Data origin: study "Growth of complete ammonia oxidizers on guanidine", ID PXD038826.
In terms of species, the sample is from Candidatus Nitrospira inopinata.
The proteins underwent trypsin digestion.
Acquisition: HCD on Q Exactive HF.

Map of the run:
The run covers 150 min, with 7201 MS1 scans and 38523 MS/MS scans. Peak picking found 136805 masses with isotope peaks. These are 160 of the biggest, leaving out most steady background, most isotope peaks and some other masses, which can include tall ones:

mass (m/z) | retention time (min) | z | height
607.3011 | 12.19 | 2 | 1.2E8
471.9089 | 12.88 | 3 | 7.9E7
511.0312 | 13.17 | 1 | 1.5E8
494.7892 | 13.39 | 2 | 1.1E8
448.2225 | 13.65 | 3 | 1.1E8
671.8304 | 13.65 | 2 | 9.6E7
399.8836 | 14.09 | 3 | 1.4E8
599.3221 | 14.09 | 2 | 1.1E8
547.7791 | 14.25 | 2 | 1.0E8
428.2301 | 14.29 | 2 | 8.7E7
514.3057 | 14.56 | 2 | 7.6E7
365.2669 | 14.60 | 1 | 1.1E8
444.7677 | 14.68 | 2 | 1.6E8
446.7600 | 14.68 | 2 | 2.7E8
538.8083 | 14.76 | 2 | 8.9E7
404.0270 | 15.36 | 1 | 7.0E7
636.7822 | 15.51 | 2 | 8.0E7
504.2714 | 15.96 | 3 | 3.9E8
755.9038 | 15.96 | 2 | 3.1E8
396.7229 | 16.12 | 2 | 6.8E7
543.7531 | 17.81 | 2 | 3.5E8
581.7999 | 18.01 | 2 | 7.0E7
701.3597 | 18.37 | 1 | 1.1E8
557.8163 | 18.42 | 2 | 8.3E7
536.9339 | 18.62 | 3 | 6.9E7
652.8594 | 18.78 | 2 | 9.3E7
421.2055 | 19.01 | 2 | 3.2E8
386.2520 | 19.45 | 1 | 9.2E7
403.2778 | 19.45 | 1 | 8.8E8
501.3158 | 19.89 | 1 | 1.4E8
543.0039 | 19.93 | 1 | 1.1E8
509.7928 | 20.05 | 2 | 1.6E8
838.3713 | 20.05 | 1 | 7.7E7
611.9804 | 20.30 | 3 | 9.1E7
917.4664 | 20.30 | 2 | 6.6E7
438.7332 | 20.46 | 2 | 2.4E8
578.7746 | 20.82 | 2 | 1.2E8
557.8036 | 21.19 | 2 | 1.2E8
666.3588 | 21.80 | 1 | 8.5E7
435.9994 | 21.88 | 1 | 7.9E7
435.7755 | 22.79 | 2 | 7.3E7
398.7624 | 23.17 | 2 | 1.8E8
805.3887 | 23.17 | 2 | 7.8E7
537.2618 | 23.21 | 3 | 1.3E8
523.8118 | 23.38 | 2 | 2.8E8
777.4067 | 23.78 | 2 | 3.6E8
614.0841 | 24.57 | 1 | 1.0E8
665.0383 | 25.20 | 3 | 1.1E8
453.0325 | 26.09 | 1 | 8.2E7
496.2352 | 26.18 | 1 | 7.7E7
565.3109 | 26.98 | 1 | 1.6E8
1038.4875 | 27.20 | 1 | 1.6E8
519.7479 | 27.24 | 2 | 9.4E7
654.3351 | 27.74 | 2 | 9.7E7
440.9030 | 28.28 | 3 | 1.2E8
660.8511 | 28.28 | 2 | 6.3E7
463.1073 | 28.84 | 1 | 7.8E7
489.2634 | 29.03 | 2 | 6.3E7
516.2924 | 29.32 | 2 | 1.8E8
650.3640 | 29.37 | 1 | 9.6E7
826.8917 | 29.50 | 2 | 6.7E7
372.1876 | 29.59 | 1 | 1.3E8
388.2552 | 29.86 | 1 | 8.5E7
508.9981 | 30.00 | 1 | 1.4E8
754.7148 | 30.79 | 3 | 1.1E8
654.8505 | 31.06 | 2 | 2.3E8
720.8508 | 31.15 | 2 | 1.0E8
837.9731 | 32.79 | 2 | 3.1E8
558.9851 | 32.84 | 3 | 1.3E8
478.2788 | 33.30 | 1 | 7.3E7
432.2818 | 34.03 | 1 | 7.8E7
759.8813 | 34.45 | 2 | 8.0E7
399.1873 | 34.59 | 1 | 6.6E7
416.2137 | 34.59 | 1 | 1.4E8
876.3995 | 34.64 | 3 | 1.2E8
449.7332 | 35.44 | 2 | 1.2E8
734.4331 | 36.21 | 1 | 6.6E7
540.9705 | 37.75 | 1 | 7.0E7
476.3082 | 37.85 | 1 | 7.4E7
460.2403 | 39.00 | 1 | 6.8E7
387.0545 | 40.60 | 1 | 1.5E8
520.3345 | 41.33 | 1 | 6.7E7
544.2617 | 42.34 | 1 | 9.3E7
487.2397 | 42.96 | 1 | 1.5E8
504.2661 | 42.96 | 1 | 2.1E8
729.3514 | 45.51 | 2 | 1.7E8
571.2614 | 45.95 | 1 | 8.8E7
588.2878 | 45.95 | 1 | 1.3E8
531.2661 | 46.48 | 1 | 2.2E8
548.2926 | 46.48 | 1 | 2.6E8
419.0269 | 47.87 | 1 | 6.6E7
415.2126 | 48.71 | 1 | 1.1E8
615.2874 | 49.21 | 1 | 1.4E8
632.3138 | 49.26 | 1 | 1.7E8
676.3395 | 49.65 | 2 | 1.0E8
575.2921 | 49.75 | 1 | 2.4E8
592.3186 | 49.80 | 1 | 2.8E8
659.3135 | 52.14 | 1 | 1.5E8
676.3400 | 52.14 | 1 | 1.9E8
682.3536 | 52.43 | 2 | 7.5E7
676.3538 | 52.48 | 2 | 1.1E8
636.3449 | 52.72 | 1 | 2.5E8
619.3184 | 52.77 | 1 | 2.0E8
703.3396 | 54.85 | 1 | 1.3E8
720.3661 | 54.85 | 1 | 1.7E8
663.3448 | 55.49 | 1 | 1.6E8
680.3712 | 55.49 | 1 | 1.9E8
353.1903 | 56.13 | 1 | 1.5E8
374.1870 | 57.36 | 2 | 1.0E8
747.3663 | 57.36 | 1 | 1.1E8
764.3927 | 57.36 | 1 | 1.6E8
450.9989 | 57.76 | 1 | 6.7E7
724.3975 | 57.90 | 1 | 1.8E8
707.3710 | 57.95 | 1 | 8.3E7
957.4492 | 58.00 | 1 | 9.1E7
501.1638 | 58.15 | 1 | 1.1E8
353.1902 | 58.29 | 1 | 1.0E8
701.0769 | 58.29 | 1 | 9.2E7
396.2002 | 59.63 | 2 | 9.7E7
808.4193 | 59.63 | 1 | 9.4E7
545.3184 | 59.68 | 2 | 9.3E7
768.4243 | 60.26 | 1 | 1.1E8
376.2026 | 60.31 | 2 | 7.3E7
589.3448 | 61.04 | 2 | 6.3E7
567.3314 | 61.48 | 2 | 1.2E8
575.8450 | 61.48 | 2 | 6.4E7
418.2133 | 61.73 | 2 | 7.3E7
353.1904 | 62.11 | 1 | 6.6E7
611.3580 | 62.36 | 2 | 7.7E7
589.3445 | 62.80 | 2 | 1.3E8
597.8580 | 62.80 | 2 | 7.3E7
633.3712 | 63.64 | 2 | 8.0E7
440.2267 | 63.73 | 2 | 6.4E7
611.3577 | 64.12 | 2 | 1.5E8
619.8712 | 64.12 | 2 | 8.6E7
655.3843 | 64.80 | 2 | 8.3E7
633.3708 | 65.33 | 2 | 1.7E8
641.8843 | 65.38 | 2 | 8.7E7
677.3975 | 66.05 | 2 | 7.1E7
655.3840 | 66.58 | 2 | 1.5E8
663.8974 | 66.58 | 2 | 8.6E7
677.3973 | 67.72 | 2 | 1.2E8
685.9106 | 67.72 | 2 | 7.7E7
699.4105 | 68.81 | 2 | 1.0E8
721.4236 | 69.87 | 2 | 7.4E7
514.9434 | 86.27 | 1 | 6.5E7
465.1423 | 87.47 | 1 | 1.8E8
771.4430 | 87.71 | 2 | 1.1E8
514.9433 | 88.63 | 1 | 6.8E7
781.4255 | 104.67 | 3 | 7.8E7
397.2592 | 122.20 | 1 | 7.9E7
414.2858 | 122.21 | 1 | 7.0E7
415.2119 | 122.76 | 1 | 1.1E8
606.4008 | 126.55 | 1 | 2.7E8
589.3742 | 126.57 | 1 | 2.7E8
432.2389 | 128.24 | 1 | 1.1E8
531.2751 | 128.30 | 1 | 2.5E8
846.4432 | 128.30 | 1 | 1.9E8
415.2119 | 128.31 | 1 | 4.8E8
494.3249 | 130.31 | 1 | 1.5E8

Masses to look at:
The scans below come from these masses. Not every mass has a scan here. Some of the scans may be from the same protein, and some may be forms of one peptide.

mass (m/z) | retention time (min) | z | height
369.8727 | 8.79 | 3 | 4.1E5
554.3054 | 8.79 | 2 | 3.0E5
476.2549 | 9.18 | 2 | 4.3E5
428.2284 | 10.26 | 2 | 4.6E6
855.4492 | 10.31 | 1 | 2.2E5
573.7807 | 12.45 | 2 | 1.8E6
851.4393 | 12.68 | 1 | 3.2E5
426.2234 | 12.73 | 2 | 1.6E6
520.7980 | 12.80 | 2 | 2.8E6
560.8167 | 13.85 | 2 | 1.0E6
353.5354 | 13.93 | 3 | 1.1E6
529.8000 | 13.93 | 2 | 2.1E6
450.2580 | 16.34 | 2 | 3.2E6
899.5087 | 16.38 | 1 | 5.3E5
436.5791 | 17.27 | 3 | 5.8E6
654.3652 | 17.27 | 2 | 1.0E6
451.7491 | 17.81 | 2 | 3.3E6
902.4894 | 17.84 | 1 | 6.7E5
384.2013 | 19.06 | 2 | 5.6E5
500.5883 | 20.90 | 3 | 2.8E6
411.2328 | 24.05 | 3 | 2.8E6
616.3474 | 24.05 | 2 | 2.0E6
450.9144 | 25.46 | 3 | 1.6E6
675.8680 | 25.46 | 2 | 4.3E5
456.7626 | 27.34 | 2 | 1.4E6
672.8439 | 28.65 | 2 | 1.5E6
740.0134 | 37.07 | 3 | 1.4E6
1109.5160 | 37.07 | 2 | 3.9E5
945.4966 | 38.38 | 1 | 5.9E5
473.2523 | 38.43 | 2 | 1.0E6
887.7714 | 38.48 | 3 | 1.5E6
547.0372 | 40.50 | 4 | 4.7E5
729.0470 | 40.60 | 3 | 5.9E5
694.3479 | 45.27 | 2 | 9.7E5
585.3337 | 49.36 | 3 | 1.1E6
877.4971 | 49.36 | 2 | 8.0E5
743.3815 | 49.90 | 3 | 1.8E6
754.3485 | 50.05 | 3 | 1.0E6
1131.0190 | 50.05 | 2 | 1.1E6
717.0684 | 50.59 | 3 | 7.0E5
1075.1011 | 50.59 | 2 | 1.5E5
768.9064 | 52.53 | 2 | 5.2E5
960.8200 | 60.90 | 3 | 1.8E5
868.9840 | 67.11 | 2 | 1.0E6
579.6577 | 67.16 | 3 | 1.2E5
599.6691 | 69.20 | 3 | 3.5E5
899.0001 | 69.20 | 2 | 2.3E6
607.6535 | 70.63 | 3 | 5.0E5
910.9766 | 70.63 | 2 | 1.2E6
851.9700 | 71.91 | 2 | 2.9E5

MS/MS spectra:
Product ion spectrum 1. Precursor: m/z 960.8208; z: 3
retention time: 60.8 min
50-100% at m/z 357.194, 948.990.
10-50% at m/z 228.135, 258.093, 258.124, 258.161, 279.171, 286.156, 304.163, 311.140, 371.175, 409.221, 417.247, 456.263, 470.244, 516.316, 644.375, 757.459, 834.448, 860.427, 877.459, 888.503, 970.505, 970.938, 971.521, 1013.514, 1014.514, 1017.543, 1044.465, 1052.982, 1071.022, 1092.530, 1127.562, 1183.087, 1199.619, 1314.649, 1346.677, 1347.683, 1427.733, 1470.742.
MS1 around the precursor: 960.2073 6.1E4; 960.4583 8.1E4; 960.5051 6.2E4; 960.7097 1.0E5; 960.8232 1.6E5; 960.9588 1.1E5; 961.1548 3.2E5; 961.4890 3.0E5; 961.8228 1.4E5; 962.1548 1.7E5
Candidates: none found

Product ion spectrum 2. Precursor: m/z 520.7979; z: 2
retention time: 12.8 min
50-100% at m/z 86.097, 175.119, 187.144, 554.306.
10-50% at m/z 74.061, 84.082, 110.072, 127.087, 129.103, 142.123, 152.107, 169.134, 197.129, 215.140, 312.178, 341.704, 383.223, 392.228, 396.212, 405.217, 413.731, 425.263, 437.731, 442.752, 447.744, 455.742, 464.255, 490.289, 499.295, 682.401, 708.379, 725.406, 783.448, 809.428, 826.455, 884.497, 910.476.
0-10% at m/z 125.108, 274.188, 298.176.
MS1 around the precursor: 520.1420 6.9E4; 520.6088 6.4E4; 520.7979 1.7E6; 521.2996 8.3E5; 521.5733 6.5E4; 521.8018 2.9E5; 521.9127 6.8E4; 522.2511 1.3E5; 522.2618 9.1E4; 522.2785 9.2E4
Candidates:
1. LTTK[Carbamyl]ELHR (85%)
2. [Carbamyl]-LTTKELHR (5%)
Explained peaks for the leading candidate: 74.061 is immonium T | 86.097 is immonium L/I | 110.072 is immonium H | 175.119 is y1 | 187.144 is a2 | 197.129 is b2-18 | 215.140 is b2 | 298.176 is b3-18 | 312.178 is y2 | 405.217 is y6-17^2 | 413.731 is y6^2 | 425.263 is y3 | 455.742 is y7-17^2 | 464.255 is y7^2 | 554.306 is y4 | 708.379 is y5-17 | 725.406 is y5 | 809.428 is y6-17 | 826.455 is y6 | 910.476 is y7-17

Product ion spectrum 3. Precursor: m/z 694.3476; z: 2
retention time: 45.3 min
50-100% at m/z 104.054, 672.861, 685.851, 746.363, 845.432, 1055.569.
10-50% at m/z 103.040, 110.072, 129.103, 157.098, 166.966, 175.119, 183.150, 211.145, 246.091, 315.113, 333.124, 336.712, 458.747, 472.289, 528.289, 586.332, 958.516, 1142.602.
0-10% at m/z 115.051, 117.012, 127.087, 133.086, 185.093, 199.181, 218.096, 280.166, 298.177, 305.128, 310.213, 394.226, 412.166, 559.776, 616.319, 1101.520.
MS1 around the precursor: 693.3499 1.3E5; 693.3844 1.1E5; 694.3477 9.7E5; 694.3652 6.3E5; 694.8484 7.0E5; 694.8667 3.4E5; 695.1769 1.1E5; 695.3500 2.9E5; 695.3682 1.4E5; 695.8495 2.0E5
Candidates:
1. [Carbamyl]-AMSPLVC[Carbamidomethyl]NPTVR (85%)
Explained peaks: 104.054 is immonium M | 115.051 is b1 | 157.098 is int(SP-28) | 175.119 is y1 | 183.150 is int(PL-28) | 185.093 is int(SP) | 211.145 is int(PL) | 218.096 is a2 | 246.091 is b2 | 280.166 is int(SPL-18) | 298.177 is int(SPL) | 305.128 is a3 | 310.213 is int(PLV) | 315.113 is b3-18 | 333.124 is b3 | 412.166 is b4-18 | 472.289 is y4 | 528.289 is y9^2 | 586.332 is y5 | 746.363 is y6 | 845.432 is y7 | 958.516 is y8 | 1055.569 is y9 | 1142.602 is y10

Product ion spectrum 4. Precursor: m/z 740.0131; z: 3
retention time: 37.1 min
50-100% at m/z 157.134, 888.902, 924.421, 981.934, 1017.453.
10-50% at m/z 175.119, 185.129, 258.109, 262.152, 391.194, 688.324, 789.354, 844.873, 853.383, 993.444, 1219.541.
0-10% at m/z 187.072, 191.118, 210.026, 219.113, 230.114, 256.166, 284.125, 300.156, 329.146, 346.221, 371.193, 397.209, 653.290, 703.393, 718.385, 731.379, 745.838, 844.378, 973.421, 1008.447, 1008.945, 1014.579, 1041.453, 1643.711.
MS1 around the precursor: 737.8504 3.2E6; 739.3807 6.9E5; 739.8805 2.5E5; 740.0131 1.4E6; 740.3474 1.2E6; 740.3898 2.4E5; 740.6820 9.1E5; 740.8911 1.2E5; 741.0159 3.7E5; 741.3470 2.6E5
Candidates:
1. ALADAAQSDRPEGPWFDESR (99%)
Explained peaks: 157.134 is a2 | 175.119 is y1 | 185.129 is b2 | 187.072 is int(AD) | 256.166 is b3 | 258.109 is int(ADA) | 262.152 is y2 | 284.125 is int(PEG) | 300.156 is int(LAD) | 329.146 is int(ADAA) | 371.193 is b4 | 391.194 is y3 | 653.290 is y5 | 688.324 is y11^2 | 745.838 is y12^2 | 789.354 is y13^2 | 844.378 is y14-18^2 | 844.873 is y14-17^2 | 853.383 is y14^2 | 888.902 is y15^2 | 924.421 is y16^2 | 973.421 is y17-17^2 | 981.934 is y17^2 | 993.444 is y8 | 1008.447 is y18-18^2 | 1008.945 is y18-17^2 | 1017.453 is y18^2 | 1219.541 is y10

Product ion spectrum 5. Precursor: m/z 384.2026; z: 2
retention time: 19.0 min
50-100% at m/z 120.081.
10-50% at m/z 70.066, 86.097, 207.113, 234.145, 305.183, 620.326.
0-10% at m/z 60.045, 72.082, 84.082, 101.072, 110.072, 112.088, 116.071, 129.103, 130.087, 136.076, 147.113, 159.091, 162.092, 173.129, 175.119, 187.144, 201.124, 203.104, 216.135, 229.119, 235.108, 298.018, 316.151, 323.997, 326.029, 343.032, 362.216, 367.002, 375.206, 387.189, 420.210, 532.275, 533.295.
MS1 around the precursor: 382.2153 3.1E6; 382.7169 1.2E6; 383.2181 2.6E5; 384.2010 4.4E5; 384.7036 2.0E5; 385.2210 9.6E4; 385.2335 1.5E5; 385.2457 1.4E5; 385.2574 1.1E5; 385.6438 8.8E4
Candidates:
1. FSLDASK (98%)
Explained peaks: 60.045 is immonium S | 84.082 is immonium K-17 | 86.097 is immonium L/I | 120.081 is immonium F | 129.103 is y1-18 | 130.087 is y1-17 | 147.113 is y1 | 173.129 is int(SL-28) | 201.124 is int(SL) | 207.113 is a2 | 216.135 is y2-18 | 229.119 is int(LD) | 234.145 is y2 | 235.108 is b2 | 305.183 is y3 | 316.151 is int(SLD) | 387.189 is int(SLDA) | 420.210 is y4 | 533.295 is y5 | 620.326 is y6

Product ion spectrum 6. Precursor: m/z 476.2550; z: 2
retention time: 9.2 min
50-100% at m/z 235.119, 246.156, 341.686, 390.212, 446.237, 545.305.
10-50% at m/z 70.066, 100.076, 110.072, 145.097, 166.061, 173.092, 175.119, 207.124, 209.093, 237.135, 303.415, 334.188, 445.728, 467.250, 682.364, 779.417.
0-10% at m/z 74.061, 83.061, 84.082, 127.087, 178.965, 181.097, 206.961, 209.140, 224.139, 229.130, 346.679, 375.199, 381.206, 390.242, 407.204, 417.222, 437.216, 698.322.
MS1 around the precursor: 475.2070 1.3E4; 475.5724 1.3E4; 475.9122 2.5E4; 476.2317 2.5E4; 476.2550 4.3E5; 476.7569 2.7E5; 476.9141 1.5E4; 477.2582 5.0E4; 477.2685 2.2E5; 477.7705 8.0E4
Candidates:
1. ATPHVAEAR (99%)
Explained peaks: 70.066 is immonium P | 74.061 is immonium T | 110.072 is immonium H | 145.097 is a2 | 173.092 is b2 | 175.119 is y1 | 207.124 is int(PH-28) | 209.140 is int(HV-28) | 229.130 is y2-17 | 235.119 is int(PH) | 237.135 is int(HV) | 246.156 is y2 | 334.188 is int(PHV) | 341.686 is y6^2 | 375.199 is y3 | 381.206 is y7-18^2 | 390.212 is y7^2 | 407.204 is b4 | 437.216 is int(HVAE) | 446.237 is y4 | 467.250 is precursor-18^2 | 545.305 is y5 | 682.364 is y6 | 779.417 is y7

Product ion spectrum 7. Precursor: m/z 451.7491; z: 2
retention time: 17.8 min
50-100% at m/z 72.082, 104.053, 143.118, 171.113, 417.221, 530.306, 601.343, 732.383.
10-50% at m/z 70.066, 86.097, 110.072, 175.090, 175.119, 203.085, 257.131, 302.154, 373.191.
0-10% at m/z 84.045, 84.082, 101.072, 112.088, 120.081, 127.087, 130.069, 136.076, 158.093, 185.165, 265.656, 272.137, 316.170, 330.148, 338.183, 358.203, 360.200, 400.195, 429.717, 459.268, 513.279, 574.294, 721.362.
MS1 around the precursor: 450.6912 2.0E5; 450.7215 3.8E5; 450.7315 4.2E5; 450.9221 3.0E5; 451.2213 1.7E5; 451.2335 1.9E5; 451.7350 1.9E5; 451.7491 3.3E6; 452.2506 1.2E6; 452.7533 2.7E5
Candidates:
1. AVMALGANR (99%)
Explained peaks: 72.082 is immonium V | 86.097 is immonium L/I | 104.053 is immonium M | 112.088 is immonium R-17 | 143.118 is a2 | 158.093 is y1-17 | 171.113 is b2 | 175.090 is int(MA-28) | 175.119 is y1 | 203.085 is int(MA) | 265.656 is y5^2 | 272.137 is y2-17 | 302.154 is b3 | 316.170 is int(MAL) | 360.200 is y3 | 373.191 is b4 | 400.195 is y4-17 | 417.221 is y4 | 513.279 is y5-17 | 530.306 is y5 | 601.343 is y6 | 732.383 is y7

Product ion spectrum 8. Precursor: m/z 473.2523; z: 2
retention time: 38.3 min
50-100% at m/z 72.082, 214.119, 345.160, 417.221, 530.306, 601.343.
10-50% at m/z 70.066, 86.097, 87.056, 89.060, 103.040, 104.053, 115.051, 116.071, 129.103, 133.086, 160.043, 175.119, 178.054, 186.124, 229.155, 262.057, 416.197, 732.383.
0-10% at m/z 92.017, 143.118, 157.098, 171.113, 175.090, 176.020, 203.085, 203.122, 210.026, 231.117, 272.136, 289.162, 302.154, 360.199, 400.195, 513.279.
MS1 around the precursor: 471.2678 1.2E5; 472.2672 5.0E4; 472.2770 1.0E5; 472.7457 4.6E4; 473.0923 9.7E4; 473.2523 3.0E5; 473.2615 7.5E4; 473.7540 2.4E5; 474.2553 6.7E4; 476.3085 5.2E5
Compared with scan 7, this peptide measures about 43.01 Da heavier. Shared peaks include scan 7's y1, y3, y4, y5, y6 and y7. Shifted by that mass: scan 7's b2 to 214.119, b3 to 345.160, b4 to 416.197.
Candidates:
1. [Carbamyl]-AVMALGANR (90%)
Explained peaks: 72.082 is immonium V | 86.097 is immonium L/I | 87.056 is a1 | 104.053 is immonium M | 115.051 is b1 | 143.118 is int(LG-28) | 171.113 is int(LG) | 175.090 is int(MA-28) | 175.119 is y1 | 186.124 is a2 | 203.085 is int(MA) | 203.122 is int(VM-28) | 214.119 is b2 | 231.117 is int(VM) | 272.136 is y2-17 | 289.162 is y2 | 302.154 is int(VMA) | 345.160 is b3 | 360.199 is y3 | 400.195 is y4-17 | 416.197 is b4 | 417.221 is y4 | 513.279 is y5-17 | 530.306 is y5 | 601.343 is y6 | 732.383 is y7

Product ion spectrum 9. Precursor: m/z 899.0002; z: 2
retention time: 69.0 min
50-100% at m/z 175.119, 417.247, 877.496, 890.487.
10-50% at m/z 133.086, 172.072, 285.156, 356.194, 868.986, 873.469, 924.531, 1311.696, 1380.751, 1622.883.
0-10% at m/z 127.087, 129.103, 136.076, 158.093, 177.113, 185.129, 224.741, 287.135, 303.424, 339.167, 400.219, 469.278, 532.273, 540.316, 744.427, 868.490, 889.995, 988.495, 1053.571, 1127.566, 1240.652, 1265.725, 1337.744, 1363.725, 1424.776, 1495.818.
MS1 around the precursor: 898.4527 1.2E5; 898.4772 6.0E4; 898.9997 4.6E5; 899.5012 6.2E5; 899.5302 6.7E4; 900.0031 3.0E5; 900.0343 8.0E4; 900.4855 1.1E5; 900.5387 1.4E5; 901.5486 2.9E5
Candidates:
1. [Carbamyl]-QIALALRDEVLDLER (90%)
Explained peaks: 158.093 is y1-17 | 172.072 is b1 | 175.119 is y1 | 185.129 is int(IA) | 285.156 is b2 | 287.135 is y2-17 | 339.167 is b3-17 | 356.194 is b3 | 400.219 is y3-17 | 417.247 is y3 | 469.278 is b4 | 532.273 is y4 | 540.316 is b5 | 744.427 is y6 | 873.469 is y7 | 889.995 is precursor-18^2 | 890.487 is precursor-17^2 | 924.531 is b8 | 988.495 is y8 | 1053.571 is b9 | 1127.566 is y9-17 | 1240.652 is y10-17 | 1265.725 is b11 | 1311.696 is y11-17 | 1363.725 is b12-17 | 1380.751 is b12 | 1424.776 is y12-17 | 1495.818 is y13-17 | 1622.883 is b14

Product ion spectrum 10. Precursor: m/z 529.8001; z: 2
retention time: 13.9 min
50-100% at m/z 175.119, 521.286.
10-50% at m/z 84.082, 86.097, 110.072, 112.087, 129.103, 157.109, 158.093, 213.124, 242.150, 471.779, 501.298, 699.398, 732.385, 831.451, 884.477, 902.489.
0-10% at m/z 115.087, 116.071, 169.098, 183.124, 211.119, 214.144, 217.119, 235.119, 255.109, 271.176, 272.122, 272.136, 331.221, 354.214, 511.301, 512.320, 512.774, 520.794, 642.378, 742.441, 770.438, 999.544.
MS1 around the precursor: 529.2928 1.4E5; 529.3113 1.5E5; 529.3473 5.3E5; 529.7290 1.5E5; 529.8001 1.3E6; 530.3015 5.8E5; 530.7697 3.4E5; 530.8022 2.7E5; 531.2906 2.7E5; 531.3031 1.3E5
Candidates:
1. RAVMALGANR (99%)
Explained peaks: 86.097 is immonium L/I | 112.087 is immonium R-17 | 157.109 is y1-18 | 158.093 is y1-17 | 175.119 is y1 | 211.119 is b2-17 | 242.150 is int(ALG) | 272.136 is y2-17 | 520.794 is precursor-18^2 | 521.286 is precursor-17^2 | 642.378 is b6 | 699.398 is b7 | 732.385 is y7 | 742.441 is a8 | 770.438 is b8 | 831.451 is y8 | 884.477 is b9 | 902.489 is y9

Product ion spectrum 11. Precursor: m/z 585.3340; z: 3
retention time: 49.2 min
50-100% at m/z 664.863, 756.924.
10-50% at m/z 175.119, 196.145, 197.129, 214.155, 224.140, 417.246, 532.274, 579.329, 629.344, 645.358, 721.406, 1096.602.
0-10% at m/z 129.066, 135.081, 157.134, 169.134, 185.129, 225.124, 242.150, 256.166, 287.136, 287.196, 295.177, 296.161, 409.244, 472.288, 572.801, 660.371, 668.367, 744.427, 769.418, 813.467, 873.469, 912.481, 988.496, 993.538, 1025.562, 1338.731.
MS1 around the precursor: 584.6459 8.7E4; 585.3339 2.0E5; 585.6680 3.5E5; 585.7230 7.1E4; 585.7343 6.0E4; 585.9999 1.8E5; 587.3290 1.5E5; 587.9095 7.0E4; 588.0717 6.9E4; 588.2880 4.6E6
Against scan 9, the neutral mass is about 43.01 Da lighter. The peaks in common include that scan's y1, y3, y4, y6, y7 and y8. Moved by the same mass: scan 9's b2 to 242.150.
Candidates:
1. QIALALRDEVLDLER (99%)
Explained peaks: 157.134 is int(IA-28) | 175.119 is y1 | 185.129 is int(IA) | 214.155 is a2 | 224.140 is b2-18 | 225.124 is b2-17 | 242.150 is b2 | 256.166 is int(ALA) | 287.136 is y2-17 | 295.177 is b3-18 | 296.161 is b3-17 | 409.244 is b4-17 | 417.246 is y3 | 532.274 is y4 | 572.801 is y9^2 | 579.329 is precursor-18^3 | 629.344 is y10^2 | 645.358 is y5 | 660.371 is b12-18^2 | 664.863 is y11^2 | 721.406 is y12^2 | 744.427 is y6 | 756.924 is y13^2 | 813.467 is y14^2 | 873.469 is y7 | 988.496 is y8 | 993.538 is b9-17

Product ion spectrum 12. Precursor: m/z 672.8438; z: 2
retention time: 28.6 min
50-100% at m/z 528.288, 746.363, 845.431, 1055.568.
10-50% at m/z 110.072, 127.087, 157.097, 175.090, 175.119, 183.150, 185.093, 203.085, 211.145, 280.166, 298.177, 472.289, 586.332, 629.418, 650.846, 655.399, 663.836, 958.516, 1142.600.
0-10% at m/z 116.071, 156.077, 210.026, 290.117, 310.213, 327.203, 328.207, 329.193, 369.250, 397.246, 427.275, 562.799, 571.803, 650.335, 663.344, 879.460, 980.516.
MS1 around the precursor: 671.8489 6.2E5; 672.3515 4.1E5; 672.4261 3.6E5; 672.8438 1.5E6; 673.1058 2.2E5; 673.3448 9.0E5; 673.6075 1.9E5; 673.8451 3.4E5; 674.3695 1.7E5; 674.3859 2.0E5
Against scan 3, this peptide measures about 43.01 Da lighter. Shared peaks include that scan's y4, y5, y6, y7, y8, y9, y9^2 and y10. Moved by the same mass: scan 3's b2 to 203.085, b3 to 290.117.
Candidates:
1. AMSPLVC[Carbamidomethyl]NPTVR (99%)
Explained peaks: 157.097 is int(SP-28) | 175.090 is a2 | 175.119 is y1 | 183.150 is int(PL-28) | 185.093 is int(SP) | 203.085 is b2 | 211.145 is int(PL) | 280.166 is int(SPL-18) | 290.117 is b3 | 298.177 is int(SPL) | 310.213 is int(PLV) | 397.246 is int(SPLV) | 472.289 is y4 | 528.288 is y9^2 | 562.799 is y10-18^2 | 571.803 is y10^2 | 586.332 is y5 | 663.836 is precursor-18^2 | 746.363 is y6 | 845.431 is y7 | 958.516 is y8 | 1055.568 is y9 | 1142.600 is y10

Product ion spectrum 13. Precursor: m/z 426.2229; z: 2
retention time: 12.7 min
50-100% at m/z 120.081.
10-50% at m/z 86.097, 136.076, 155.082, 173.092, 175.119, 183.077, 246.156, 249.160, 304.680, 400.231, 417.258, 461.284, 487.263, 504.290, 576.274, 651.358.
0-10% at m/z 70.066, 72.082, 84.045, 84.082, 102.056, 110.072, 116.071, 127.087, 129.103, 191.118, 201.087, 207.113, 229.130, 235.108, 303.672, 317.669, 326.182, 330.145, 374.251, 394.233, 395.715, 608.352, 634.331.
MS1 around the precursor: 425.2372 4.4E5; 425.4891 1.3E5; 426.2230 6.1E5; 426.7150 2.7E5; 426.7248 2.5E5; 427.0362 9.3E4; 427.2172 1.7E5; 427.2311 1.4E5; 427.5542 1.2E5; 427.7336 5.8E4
Candidates:
1. EAFSK[Carbamyl]AR (90%)
Explained peaks: 84.045 is immonium E-18 | 102.056 is a1 | 120.081 is immonium F | 173.092 is a2 | 175.119 is y1 | 183.077 is b2-18 | 201.087 is b2 | 207.113 is int(FS-28) | 229.130 is y2-17 | 235.108 is int(FS) | 246.156 is y2 | 317.669 is y5-17^2 | 326.182 is y5^2 | 330.145 is b3-18 | 400.231 is y3-17 | 417.258 is y3 | 487.263 is y4-17 | 504.290 is y4 | 634.331 is y5-17 | 651.358 is y5

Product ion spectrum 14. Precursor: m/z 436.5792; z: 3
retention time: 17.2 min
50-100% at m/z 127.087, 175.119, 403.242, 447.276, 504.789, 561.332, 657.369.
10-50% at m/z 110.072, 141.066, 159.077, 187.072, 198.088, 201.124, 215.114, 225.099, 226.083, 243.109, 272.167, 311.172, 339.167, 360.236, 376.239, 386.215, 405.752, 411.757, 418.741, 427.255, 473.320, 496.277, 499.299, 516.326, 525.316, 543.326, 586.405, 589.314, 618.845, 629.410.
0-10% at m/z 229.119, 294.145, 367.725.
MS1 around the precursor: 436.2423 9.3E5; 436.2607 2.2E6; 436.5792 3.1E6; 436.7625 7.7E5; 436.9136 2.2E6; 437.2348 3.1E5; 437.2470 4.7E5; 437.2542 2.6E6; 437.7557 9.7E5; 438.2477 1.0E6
Candidates:
1. ADLDAAHAIVRR (99%)
Explained peaks: 110.072 is immonium H | 159.077 is a2 | 175.119 is y1 | 187.072 is b2 | 201.124 is int(DL-28) | 229.119 is int(DL) | 367.725 is y6-17^2 | 376.239 is y6^2 | 403.242 is y7-17^2 | 411.757 is y7^2 | 447.276 is y8^2 | 496.277 is y9-17^2 | 504.789 is y9^2 | 561.332 is y10^2 | 618.845 is y11^2

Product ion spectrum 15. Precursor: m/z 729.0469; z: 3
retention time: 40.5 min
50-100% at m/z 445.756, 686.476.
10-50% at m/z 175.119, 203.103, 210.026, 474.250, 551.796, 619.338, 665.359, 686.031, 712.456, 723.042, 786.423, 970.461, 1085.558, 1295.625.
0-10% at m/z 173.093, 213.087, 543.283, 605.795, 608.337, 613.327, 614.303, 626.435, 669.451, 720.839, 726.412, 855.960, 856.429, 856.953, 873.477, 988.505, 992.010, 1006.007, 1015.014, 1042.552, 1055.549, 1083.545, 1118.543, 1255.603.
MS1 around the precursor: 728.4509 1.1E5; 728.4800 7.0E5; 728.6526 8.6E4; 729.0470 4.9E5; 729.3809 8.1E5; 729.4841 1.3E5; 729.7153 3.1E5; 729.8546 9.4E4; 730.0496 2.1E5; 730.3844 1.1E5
Candidates:
1. EAEQRLENIPDFIRPMAR (90%)
Explained peaks: 173.093 is a2 | 175.119 is y1 | 213.087 is int(PD) | 445.756 is y7^2 | 474.250 is y4 | 543.283 is y9-17^2 | 551.796 is y9^2 | 608.337 is y10^2 | 613.327 is y5-17 | 619.338 is y15^3 | 665.359 is y11^2 | 686.031 is y17^3 | 723.042 is precursor-18^3 | 726.412 is y6-17 | 786.423 is y13^2 | 855.960 is y14-17^2 | 873.477 is y7-17 | 970.461 is b8 | 988.505 is y8-17 | 1006.007 is b17^2 | 1055.549 is a9 | 1083.545 is b9 | 1085.558 is y9-17 | 1295.625 is b11

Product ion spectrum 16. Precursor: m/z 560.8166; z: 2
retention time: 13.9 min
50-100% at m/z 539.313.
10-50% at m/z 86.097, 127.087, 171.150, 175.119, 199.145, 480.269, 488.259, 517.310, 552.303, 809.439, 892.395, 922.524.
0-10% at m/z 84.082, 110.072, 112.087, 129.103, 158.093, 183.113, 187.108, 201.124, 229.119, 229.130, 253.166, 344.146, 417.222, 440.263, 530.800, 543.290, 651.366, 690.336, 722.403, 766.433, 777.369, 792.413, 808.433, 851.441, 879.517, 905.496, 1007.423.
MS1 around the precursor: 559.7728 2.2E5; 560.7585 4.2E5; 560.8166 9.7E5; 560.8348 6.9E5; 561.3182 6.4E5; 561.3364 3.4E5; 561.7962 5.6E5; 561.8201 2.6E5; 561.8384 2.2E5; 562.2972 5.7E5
Candidates:
1. IREAFSK[Carbamyl]AR (75%)
Explained peaks: 86.097 is immonium L/I | 112.087 is immonium R-17 | 158.093 is y1-17 | 175.119 is y1 | 229.130 is y2-17 | 253.166 is b2-17 | 417.222 is y7-18^2 | 552.303 is precursor-17^2 | 651.366 is y5 | 722.403 is y6 | 851.441 is y7

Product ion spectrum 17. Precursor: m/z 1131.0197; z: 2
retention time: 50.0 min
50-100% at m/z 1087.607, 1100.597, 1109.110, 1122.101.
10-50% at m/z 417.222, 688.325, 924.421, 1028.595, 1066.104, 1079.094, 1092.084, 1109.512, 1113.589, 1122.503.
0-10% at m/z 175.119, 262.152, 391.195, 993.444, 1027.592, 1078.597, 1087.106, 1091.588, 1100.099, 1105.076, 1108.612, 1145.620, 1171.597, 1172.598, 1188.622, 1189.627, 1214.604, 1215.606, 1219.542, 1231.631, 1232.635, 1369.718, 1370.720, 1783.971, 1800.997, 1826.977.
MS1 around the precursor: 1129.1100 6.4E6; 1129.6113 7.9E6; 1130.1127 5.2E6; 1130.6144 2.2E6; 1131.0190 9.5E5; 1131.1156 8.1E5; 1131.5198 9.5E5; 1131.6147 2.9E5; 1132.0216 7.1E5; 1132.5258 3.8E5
Candidates:
1. [Carbamyl]-ALADAAQSDRPEGPWFDESR (35%)
Explained peaks: 175.119 is y1 | 262.152 is y2 | 391.195 is y3 | 688.325 is y11^2 | 924.421 is y16^2 | 993.444 is y8 | 1219.542 is y10

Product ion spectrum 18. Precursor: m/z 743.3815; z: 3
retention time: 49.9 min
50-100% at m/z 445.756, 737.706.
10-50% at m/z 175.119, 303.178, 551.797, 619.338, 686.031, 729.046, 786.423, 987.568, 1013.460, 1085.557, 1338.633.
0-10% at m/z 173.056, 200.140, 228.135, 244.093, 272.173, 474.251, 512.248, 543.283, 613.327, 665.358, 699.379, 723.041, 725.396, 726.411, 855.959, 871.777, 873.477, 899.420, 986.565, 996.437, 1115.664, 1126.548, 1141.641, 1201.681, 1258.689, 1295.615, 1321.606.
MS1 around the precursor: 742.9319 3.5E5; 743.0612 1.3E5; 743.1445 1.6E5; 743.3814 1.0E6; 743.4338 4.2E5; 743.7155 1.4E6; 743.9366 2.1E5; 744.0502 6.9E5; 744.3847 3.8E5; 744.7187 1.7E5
Compared with scan 15, this peptide measures about 43.00 Da heavier. Shared peaks include that scan's y1, y4, y7^2, y9^2, y11^2, y13^2, y15^3 and y17^3. Moved by the same mass: that scan's b8 to 1013.460, b9 to 1126.548, b11 to 1338.633.
Candidates:
1. [Carbamyl]-EAEQRLENIPDFIRPMAR (85%)
Explained peaks: 173.056 is b1 | 175.119 is y1 | 200.140 is int(NI-28) | 228.135 is int(NI) | 244.093 is b2 | 445.756 is y7^2 | 474.251 is y4 | 543.283 is y9-17^2 | 551.797 is y9^2 | 613.327 is y5-17 | 619.338 is y15^3 | 665.358 is y11^2 | 686.031 is y17^3 | 726.411 is y6-17 | 737.706 is precursor-17^3 | 786.423 is y13^2 | 855.959 is y14-17^2 | 873.477 is y7-17 | 899.420 is b7 | 996.437 is b8-17 | 1013.460 is b8 | 1085.557 is y9-17 | 1126.548 is b9 | 1321.606 is b11-17 | 1338.633 is b11

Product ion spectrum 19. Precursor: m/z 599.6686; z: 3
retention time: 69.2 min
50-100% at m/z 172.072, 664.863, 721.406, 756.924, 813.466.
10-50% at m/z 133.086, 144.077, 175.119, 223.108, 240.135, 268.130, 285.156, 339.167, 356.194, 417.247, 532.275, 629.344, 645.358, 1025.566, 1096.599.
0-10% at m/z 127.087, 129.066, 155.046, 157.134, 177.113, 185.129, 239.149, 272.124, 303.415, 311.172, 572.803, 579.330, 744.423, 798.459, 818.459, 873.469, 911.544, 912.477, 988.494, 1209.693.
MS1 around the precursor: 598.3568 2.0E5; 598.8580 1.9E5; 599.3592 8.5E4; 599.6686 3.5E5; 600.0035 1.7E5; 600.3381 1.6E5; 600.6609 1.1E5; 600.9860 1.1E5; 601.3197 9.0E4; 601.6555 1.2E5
The same neutral mass as scan 9, at another charge and at about the same time. The peaks in common include scan 9's b2, b3, y1, y3, y4, y6, y7 and y8.
Candidates:
1. [Carbamyl]-QIALALRDEVLDLER (80%)
Explained peaks: 144.077 is a1 | 157.134 is int(IA-28) | 172.072 is b1 | 175.119 is y1 | 185.129 is int(IA) | 268.130 is b2-17 | 285.156 is b2 | 339.167 is b3-17 | 356.194 is b3 | 417.247 is y3 | 532.275 is y4 | 572.803 is y9^2 | 629.344 is y10^2 | 645.358 is y5 | 664.863 is y11^2 | 721.406 is y12^2 | 744.423 is y6 | 756.924 is y13^2 | 813.466 is y14^2 | 873.469 is y7 | 988.494 is y8

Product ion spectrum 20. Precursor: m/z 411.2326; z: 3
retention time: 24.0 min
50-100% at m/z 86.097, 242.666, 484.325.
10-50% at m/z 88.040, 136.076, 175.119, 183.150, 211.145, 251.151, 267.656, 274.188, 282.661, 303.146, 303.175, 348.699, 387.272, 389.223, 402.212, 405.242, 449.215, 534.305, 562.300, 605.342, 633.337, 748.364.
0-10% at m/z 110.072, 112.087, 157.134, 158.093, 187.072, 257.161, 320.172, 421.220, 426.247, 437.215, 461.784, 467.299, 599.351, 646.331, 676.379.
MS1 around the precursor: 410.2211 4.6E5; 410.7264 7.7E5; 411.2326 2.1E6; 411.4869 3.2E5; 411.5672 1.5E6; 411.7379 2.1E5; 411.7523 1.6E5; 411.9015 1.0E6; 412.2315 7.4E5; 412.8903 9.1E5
Candidates:
1. YREIADPLVR (99%)
Explained peaks: 86.097 is immonium L/I | 88.040 is immonium D | 112.087 is immonium R-17 | 136.076 is immonium Y | 158.093 is y1-17 | 175.119 is y1 | 183.150 is int(PL-28) | 187.072 is int(AD) | 211.145 is int(PL) | 242.666 is y4^2 | 257.161 is y2-17 | 274.188 is y2 | 303.146 is b2-17 | 320.172 is b2 | 387.272 is y3 | 421.220 is a3 | 449.215 is b3 | 467.299 is y4-17 | 484.325 is y4 | 534.305 is a4 | 562.300 is b4 | 599.351 is y5 | 605.342 is a5 | 633.337 is b5 | 748.364 is b6

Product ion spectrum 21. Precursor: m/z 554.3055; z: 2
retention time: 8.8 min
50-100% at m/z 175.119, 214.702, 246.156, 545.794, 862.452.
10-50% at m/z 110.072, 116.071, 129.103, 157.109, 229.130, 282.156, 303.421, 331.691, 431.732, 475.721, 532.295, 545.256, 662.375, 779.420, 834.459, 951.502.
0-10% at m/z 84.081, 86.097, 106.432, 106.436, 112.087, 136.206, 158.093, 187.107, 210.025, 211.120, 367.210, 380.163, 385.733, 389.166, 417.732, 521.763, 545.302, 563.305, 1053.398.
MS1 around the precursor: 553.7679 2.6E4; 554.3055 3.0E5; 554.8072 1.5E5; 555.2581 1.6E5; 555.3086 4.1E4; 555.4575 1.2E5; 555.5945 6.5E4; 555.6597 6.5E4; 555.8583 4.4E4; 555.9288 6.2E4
Against scan 6, this peptide measures about 156.10 Da heavier. Shared peaks include that scan's y1, y2, y5 and y7. Shifted by that mass: scan 6's b4 to 563.305 (b5 here).
Candidates:
1. RATPHVAEAR (99%)
Explained peaks: 110.072 is immonium H | 112.087 is immonium R-17 | 157.109 is y1-18 | 158.093 is y1-17 | 175.119 is y1 | 211.120 is b2-17 | 229.130 is y2-17 | 246.156 is y2 | 282.156 is b5^2 | 331.691 is b6^2 | 367.210 is b7^2 | 431.732 is b8^2 | 545.302 is y5 | 545.794 is precursor-17^2 | 563.305 is b5 | 662.375 is b6 | 779.420 is y7 | 834.459 is a8 | 862.452 is b8 | 951.502 is y9

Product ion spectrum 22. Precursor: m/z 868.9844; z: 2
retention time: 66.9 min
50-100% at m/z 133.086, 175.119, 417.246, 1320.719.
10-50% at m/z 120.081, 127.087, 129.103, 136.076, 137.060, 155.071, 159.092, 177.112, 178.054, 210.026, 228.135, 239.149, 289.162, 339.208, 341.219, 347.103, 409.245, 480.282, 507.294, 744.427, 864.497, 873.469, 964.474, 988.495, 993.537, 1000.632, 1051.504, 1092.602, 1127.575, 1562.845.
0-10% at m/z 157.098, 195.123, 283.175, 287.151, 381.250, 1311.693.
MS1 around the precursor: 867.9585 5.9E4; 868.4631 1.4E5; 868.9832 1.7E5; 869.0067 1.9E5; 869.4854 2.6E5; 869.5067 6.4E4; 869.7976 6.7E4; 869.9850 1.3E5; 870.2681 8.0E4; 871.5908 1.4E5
Against scan 11, this peptide measures about 17.03 Da lighter. Recurring here: that scan's y1, y3, y6, y7 and y8.
Candidates:
1. [Gln->pyro-Glu]-QIALALRDEVLDLER (99%)
Explained peaks: 175.119 is y1 | 381.250 is a4 | 409.245 is b4 | 417.246 is y3 | 480.282 is b5 | 744.427 is y6 | 864.497 is b8 | 873.469 is y7 | 988.495 is y8 | 993.537 is b9 | 1092.602 is b10 | 1127.575 is y9-17 | 1311.693 is y11-17 | 1320.719 is b12 | 1562.845 is b14

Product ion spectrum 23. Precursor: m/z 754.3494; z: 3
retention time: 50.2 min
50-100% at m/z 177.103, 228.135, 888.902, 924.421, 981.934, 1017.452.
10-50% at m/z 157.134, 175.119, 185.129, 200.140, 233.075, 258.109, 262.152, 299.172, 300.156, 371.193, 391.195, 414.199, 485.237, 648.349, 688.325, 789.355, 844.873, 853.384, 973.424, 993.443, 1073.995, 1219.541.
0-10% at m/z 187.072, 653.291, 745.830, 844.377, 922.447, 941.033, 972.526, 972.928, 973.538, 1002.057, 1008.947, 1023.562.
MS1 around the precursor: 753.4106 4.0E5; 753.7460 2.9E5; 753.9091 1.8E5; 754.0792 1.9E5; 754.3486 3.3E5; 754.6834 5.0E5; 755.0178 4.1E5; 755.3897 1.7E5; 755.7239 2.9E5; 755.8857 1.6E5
Against scan 4, the neutral mass is about 43.01 Da heavier. Recurring here: that scan's y10, y11^2, y13^2, y14^2, y15^2, y16^2, y17^2 and y18^2. Shifted by that mass: scan 4's b2 to 228.135, b3 to 299.172, b4 to 414.199.
Candidates:
1. [Carbamyl]-ALADAAQSDRPEGPWFDESR (85%)
Explained peaks: 157.134 is int(LA-28) | 175.119 is y1 | 185.129 is int(LA) | 187.072 is int(AD) | 200.140 is a2 | 228.135 is b2 | 258.109 is int(ADA) | 262.152 is y2 | 299.172 is b3 | 300.156 is int(LAD) | 371.193 is int(LADA) | 391.195 is y3 | 414.199 is b4 | 485.237 is b5 | 653.291 is y5 | 688.325 is y11^2 | 789.355 is y13^2 | 844.377 is y14-18^2 | 844.873 is y14-17^2 | 853.384 is y14^2 | 888.902 is y15^2 | 924.421 is y16^2 | 972.928 is y17-18^2 | 973.424 is y17-17^2 | 981.934 is y17^2 | 993.443 is y8 | 1008.947 is y18-17^2 | 1017.452 is y18^2 | 1073.995 is y19^2 | 1219.541 is y10

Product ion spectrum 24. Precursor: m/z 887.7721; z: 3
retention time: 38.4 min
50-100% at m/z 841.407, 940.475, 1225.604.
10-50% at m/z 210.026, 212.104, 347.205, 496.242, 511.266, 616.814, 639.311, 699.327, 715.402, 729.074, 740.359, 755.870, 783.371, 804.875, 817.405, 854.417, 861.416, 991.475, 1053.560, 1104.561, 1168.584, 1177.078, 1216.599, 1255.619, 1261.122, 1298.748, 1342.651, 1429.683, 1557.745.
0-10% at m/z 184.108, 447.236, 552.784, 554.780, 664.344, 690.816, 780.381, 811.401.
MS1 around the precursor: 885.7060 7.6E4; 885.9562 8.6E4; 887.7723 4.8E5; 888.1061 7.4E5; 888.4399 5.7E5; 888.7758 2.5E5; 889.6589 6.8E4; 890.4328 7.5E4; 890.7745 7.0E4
Candidates:
1. [Carbamyl]-PAPPYREHLQSSSDLVTTYEATR (80%)
Explained peaks: 184.108 is a2 | 212.104 is b2 | 347.205 is y3 | 496.242 is b8^2 | 552.784 is b9^2 | 616.814 is b10^2 | 639.311 is y5 | 740.359 is y6 | 780.381 is int(PPYREH) | 804.875 is b14^2 | 817.405 is y21^3 | 841.407 is y7 | 854.417 is b7 | 861.416 is b15^2 | 940.475 is y8 | 991.475 is b8 | 1053.560 is y9 | 1104.561 is b9 | 1168.584 is y10 | 1177.078 is y20^2 | 1216.599 is y21-18^2 | 1225.604 is y21^2 | 1255.619 is y11 | 1261.122 is y22^2 | 1342.651 is y12 | 1429.683 is y13 | 1557.745 is y14

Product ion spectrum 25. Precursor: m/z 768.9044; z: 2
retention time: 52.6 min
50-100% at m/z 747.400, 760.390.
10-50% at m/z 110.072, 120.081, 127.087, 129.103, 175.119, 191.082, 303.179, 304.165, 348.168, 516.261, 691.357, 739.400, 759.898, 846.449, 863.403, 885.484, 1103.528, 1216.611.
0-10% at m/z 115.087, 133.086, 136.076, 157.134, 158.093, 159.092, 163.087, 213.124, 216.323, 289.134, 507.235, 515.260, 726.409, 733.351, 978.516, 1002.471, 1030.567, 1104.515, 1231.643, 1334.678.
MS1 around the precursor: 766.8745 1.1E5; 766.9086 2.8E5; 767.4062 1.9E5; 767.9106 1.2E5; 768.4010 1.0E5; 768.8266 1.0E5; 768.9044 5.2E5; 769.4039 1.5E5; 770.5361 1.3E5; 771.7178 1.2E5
Candidates:
1. [Carbamyl]-FLLTRGDALGGSMR (85%)
Explained peaks: 120.081 is immonium F | 158.093 is y1-17 | 163.087 is a1 | 175.119 is y1 | 191.082 is b1 | 289.134 is y2-17 | 304.165 is b2 | 507.235 is y5 | 691.357 is y7 | 759.898 is precursor-18^2 | 760.390 is precursor-17^2 | 846.449 is b7 | 863.403 is y9 | 1002.471 is y10-17 | 1030.567 is b9 | 1103.528 is y11-17 | 1216.611 is y12-17 | 1231.643 is b12

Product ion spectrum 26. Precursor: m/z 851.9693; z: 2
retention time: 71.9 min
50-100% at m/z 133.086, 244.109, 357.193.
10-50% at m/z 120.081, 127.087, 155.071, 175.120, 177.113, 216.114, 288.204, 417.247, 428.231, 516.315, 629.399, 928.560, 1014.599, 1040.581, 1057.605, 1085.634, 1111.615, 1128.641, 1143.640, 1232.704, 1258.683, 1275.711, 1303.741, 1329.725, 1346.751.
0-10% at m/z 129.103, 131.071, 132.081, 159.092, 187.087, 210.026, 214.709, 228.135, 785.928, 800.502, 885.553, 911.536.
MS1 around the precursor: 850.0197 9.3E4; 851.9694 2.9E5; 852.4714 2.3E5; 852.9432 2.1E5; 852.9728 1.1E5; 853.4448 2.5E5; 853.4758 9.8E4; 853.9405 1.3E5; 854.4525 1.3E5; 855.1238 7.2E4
Candidates:
1. GWLAFAEQK[Carbamyl]LVELR (90%)
Explained peaks: 120.081 is immonium F | 159.092 is immonium W | 175.120 is y1 | 216.114 is a2 | 244.109 is b2 | 288.204 is y2 | 357.193 is b3 | 417.247 is y3 | 428.231 is b4 | 516.315 is y4 | 629.399 is y5 | 800.502 is y6 | 911.536 is y7-17 | 928.560 is y7 | 1040.581 is y8-17 | 1057.605 is y8 | 1111.615 is y9-17 | 1128.641 is y9 | 1258.683 is y10-17 | 1275.711 is y10 | 1329.725 is y11-17 | 1346.751 is y11

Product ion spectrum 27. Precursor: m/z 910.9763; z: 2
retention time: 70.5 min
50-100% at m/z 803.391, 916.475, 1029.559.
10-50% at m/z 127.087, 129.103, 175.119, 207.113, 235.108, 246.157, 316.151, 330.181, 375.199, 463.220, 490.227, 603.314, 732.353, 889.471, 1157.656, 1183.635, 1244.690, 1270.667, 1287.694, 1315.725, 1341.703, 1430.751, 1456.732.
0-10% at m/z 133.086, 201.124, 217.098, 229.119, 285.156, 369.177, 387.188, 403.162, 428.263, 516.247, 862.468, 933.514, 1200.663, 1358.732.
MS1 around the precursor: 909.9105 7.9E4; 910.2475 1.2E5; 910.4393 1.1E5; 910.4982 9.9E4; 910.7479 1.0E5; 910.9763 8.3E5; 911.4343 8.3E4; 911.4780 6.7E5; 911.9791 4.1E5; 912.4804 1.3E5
Compared with scan 5, the neutral mass is about 1053.55 Da heavier. The peaks in common include scan 5's b2. Moved by the same mass: that scan's y1 to 1200.663 (y10 here), y2 to 1287.694 (y11 here), y3 to 1358.732 (y12 here).
Candidates:
1. FSLDASK[Carbamyl]LLAELDEAR (90%)
Explained peaks: 175.119 is y1 | 201.124 is int(SL) | 207.113 is a2 | 217.098 is b2-18 | 229.119 is int(LD) | 235.108 is b2 | 246.157 is y2 | 316.151 is int(SLD) | 330.181 is b3-18 | 375.199 is y3 | 387.188 is int(SLDA) | 463.220 is b4 | 490.227 is y4 | 516.247 is b5-18 | 603.314 is y5 | 732.353 is y6 | 803.391 is y7 | 916.475 is y8 | 1029.559 is y9 | 1183.635 is y10-17 | 1200.663 is y10 | 1270.667 is y11-17 | 1287.694 is y11 | 1341.703 is y12-17 | 1358.732 is y12 | 1456.732 is y13-17

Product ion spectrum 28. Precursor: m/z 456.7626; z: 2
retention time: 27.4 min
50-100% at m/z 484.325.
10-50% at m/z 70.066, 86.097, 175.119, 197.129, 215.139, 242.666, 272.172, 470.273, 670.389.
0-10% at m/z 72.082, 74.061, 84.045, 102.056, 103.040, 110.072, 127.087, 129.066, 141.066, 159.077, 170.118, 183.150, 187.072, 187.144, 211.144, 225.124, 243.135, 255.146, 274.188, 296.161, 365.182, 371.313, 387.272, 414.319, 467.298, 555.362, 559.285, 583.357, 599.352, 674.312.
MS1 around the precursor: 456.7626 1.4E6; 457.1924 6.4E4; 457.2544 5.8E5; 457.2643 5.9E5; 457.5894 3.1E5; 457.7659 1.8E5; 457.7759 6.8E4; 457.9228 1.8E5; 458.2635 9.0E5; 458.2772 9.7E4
Against scan 20, the neutral mass is about 319.17 Da lighter. The peaks in common include that scan's y1, y2, y3, y4, y4^2 and y5. Moved by the same mass: scan 20's b4 to 243.135 (b2 here).
Candidates:
1. EIADPLVR (98%)
Explained peaks: 70.066 is immonium P | 72.082 is immonium V | 84.045 is immonium E-18 | 86.097 is immonium L/I | 102.056 is a1 | 159.077 is int(AD-28) | 175.119 is y1 | 183.150 is int(PL-28) | 187.072 is int(AD) | 211.144 is int(PL) | 215.139 is a2 | 225.124 is b2-18 | 242.666 is y4^2 | 243.135 is b2 | 274.188 is y2 | 296.161 is b3-18 | 387.272 is y3 | 467.298 is y4-17 | 484.325 is y4 | 599.352 is y5 | 670.389 is y6
Probably mixed in: ARLEILDTGEPR, charge 3, m/z 457.25; its peaks: 272.172 is y2 | 470.273 is b4 | 559.285 is y5 | 583.357 is b5 | 674.312 is y6

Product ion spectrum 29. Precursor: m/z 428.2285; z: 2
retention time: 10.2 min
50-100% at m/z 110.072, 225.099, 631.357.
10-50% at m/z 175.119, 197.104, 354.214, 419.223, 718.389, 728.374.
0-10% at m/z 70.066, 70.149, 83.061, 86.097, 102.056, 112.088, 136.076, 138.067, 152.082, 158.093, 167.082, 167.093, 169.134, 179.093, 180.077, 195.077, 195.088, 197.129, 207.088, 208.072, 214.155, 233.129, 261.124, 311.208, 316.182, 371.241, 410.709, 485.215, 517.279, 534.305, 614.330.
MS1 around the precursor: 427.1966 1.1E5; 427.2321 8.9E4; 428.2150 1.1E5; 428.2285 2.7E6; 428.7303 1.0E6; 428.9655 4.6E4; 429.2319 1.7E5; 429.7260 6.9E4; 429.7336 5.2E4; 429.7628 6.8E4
Candidates:
1. HSPYPVR (99%)
Explained peaks: 70.066 is immonium P | 110.072 is immonium H | 112.088 is immonium R-17 | 136.076 is immonium Y | 158.093 is y1-17 | 169.134 is int(PV-28) | 175.119 is y1 | 197.104 is a2 | 197.129 is int(PV) | 207.088 is b2-18 | 225.099 is b2 | 233.129 is int(PY-28) | 261.124 is int(PY) | 316.182 is y5^2 | 354.214 is y3-17 | 371.241 is y3 | 419.223 is precursor-18^2 | 485.215 is b4 | 517.279 is y4-17 | 534.305 is y4 | 614.330 is y5-17 | 631.357 is y5 | 718.389 is y6

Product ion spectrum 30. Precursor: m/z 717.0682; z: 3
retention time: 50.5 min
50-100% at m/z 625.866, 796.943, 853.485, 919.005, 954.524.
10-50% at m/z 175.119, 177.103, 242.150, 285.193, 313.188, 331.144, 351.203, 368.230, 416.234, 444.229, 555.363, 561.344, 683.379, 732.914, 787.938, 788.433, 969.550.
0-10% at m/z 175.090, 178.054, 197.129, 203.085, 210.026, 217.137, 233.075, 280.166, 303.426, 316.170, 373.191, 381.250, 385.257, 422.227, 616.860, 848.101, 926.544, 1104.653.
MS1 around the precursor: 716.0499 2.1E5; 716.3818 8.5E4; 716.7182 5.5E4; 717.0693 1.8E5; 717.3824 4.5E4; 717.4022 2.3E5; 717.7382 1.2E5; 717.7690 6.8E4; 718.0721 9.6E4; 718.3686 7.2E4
Candidates:
1. AGIAMIQVDEPALREGLPLR (99%)
Explained peaks: 175.090 is int(AM-28) | 175.119 is y1 | 203.085 is int(AM) | 242.150 is b3 | 285.193 is a4 | 313.188 is b4 | 316.170 is int(IAM) | 368.230 is y3-17 | 373.191 is int(MIQ) | 381.250 is int(GLPL) | 385.257 is y3 | 416.234 is a5 | 444.229 is b5 | 555.363 is y5 | 561.344 is y10^2 | 616.860 is y11-18^2 | 625.866 is y11^2 | 683.379 is y12^2 | 732.914 is y13^2 | 787.938 is y14-18^2 | 788.433 is y14-17^2 | 796.943 is y14^2 | 853.485 is y15^2 | 919.005 is y16^2 | 954.524 is y17^2 | 1104.653 is y10-17

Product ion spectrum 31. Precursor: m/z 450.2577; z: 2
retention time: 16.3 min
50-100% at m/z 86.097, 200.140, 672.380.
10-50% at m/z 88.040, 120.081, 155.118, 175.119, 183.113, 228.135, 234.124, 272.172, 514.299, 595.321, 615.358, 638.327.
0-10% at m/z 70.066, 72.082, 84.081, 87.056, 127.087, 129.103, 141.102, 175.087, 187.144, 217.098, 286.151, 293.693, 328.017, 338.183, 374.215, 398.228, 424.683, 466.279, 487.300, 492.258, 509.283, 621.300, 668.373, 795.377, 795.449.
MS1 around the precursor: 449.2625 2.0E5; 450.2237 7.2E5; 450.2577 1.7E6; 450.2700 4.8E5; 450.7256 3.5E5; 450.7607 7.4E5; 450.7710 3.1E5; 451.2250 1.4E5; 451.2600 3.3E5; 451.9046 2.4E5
Candidates:
1. NIGGALAQR (99%)
Explained peaks: 86.097 is immonium L/I | 87.056 is a1 | 175.119 is y1 | 200.140 is a2 | 228.135 is b2 | 286.151 is y2-17 | 374.215 is y3 | 487.300 is y4 | 615.358 is y6 | 672.380 is y7

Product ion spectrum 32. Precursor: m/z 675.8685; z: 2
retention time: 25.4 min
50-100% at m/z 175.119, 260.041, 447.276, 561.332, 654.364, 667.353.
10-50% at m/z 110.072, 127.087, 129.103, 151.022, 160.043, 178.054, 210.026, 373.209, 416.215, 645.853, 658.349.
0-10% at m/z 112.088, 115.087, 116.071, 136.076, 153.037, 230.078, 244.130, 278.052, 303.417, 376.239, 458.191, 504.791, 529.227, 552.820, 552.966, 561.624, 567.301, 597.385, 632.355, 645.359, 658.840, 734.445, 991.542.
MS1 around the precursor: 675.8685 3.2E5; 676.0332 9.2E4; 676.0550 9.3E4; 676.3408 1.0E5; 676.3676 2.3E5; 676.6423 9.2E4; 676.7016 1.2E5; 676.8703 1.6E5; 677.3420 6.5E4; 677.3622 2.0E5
Relative to scan 14, the neutral mass is about 43.01 Da heavier. The peaks in common include that scan's y1, y6^2, y8^2, y9^2 and y10^2. Shifted by that mass: scan 14's b2 to 230.078.
Candidates:
1. [Carbamyl]-ADLDAAHAIVRR (85%)
Explained peaks: 110.072 is immonium H | 112.088 is immonium R-17 | 175.119 is y1 | 230.078 is b2 | 376.239 is y6^2 | 447.276 is y8^2 | 458.191 is b4 | 504.791 is y9^2 | 529.227 is b5 | 552.820 is y10-17^2 | 561.332 is y10^2 | 597.385 is y5-17 | 667.353 is precursor-17^2 | 734.445 is y6-17 | 991.542 is y9-17

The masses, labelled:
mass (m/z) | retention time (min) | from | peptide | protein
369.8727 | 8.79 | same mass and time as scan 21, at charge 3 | RATPHVAEAR | avaIR
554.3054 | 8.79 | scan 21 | RATPHVAEAR | avaIR
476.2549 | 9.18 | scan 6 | ATPHVAEAR | avaIR
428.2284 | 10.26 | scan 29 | HSPYPVR | metE
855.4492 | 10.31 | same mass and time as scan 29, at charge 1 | HSPYPVR | metE
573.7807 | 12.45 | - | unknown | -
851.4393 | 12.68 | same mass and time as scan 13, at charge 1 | EAFSK[Carbamyl]AR | avaIR
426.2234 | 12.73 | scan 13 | EAFSK[Carbamyl]AR | avaIR
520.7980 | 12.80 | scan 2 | LTTK[Carbamyl]ELHR (site uncertain) | metE
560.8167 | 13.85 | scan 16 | IREAFSK[Carbamyl]AR (uncertain) | avaIR, if the peptide is right
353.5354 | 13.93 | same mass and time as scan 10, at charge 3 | RAVMALGANR | metE
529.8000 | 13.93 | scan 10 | RAVMALGANR | metE
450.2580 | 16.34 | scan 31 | NIGGALAQR | avaIR
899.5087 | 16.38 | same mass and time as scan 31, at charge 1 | NIGGALAQR | avaIR
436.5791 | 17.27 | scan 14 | ADLDAAHAIVRR | metE
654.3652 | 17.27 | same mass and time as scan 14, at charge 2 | ADLDAAHAIVRR | metE
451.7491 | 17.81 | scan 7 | AVMALGANR | metE
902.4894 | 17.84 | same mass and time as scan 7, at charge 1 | AVMALGANR | metE
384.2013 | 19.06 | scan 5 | FSLDASK | metE
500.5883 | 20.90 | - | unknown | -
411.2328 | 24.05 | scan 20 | YREIADPLVR | metE
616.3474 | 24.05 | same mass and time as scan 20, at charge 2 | YREIADPLVR | metE
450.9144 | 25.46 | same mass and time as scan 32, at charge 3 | [Carbamyl]-ADLDAAHAIVRR | metE
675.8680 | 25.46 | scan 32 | [Carbamyl]-ADLDAAHAIVRR | metE
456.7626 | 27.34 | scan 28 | EIADPLVR | metE
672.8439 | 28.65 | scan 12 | AMSPLVC[Carbamidomethyl]NPTVR | metE
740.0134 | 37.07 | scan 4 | ALADAAQSDRPEGPWFDESR | metE
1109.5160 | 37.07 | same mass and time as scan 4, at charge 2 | ALADAAQSDRPEGPWFDESR | metE
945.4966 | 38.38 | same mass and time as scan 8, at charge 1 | [Carbamyl]-AVMALGANR | metE
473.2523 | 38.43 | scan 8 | [Carbamyl]-AVMALGANR | metE
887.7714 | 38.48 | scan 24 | [Carbamyl]-PAPPYREHLQSSSDLVTTYEATR (uncertain) | avaIR, if the peptide is right
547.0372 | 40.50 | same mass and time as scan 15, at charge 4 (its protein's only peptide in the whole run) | EAEQRLENIPDFIRPMAR | Light-independent protochlorophyllide reductase subunit B-like C-terminal domain-containing protein (A0A0S4KSW5) (rests on one peptide)
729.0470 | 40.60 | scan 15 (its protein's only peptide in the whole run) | EAEQRLENIPDFIRPMAR | Light-independent protochlorophyllide reductase subunit B-like C-terminal domain-containing protein (A0A0S4KSW5) (rests on one peptide)
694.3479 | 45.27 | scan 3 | [Carbamyl]-AMSPLVC[Carbamidomethyl]NPTVR | metE
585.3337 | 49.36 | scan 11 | QIALALRDEVLDLER | metE
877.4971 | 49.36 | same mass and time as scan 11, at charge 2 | QIALALRDEVLDLER | metE
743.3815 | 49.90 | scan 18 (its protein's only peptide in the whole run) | [Carbamyl]-EAEQRLENIPDFIRPMAR | Light-independent protochlorophyllide reductase subunit B-like C-terminal domain-containing protein (A0A0S4KSW5) (rests on one peptide)
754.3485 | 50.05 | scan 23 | [Carbamyl]-ALADAAQSDRPEGPWFDESR | metE
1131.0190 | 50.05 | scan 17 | [Carbamyl]-ALADAAQSDRPEGPWFDESR (only a guess) | metE, if the peptide is right
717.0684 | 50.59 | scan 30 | AGIAMIQVDEPALREGLPLR | metE
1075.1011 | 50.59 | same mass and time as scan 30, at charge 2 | AGIAMIQVDEPALREGLPLR | metE
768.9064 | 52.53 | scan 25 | [Carbamyl]-FLLTRGDALGGSMR | avaIR
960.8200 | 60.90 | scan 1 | unknown | -
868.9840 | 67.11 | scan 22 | [Gln->pyro-Glu]-QIALALRDEVLDLER | metE
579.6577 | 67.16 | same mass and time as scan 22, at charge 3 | [Gln->pyro-Glu]-QIALALRDEVLDLER | metE
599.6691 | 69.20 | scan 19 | [Carbamyl]-QIALALRDEVLDLER (uncertain) | metE, if the peptide is right
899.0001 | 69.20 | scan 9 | [Carbamyl]-QIALALRDEVLDLER | metE
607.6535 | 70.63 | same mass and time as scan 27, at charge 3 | FSLDASK[Carbamyl]LLAELDEAR | metE
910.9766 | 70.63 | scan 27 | FSLDASK[Carbamyl]LLAELDEAR | metE
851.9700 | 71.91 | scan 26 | GWLAFAEQK[Carbamyl]LVELR | metE

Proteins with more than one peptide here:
- Scans 2, 3, 4, 5, 7, 8, 9, 10, 11, 12, 14, 20, 22, 23, 26, 27, 28, 29, 30 and 32: 14 peptides of 5-methyltetrahydropteroyltriglutamate--homocysteine methyltransferase (metE, A0A0S4KPR4, Candidatus Nitrospira). These scans cover residues 31-38, 84-93, 136-151, 304-324, 352-385, 392-403, 417-423 and 586-620 of its 769 residues. Scans 17 and 19 may belong here too.
- Scans 6, 13, 21, 25 and 31: 5 peptides of Type-2 restriction enzyme AvaI (avaIR, A0A0S4KNL7, Candidatus Nitrospira). These scans cover residues 37-46, 117-139 and 261-267 of its 318 residues. Scans 16 and 24 may belong here too.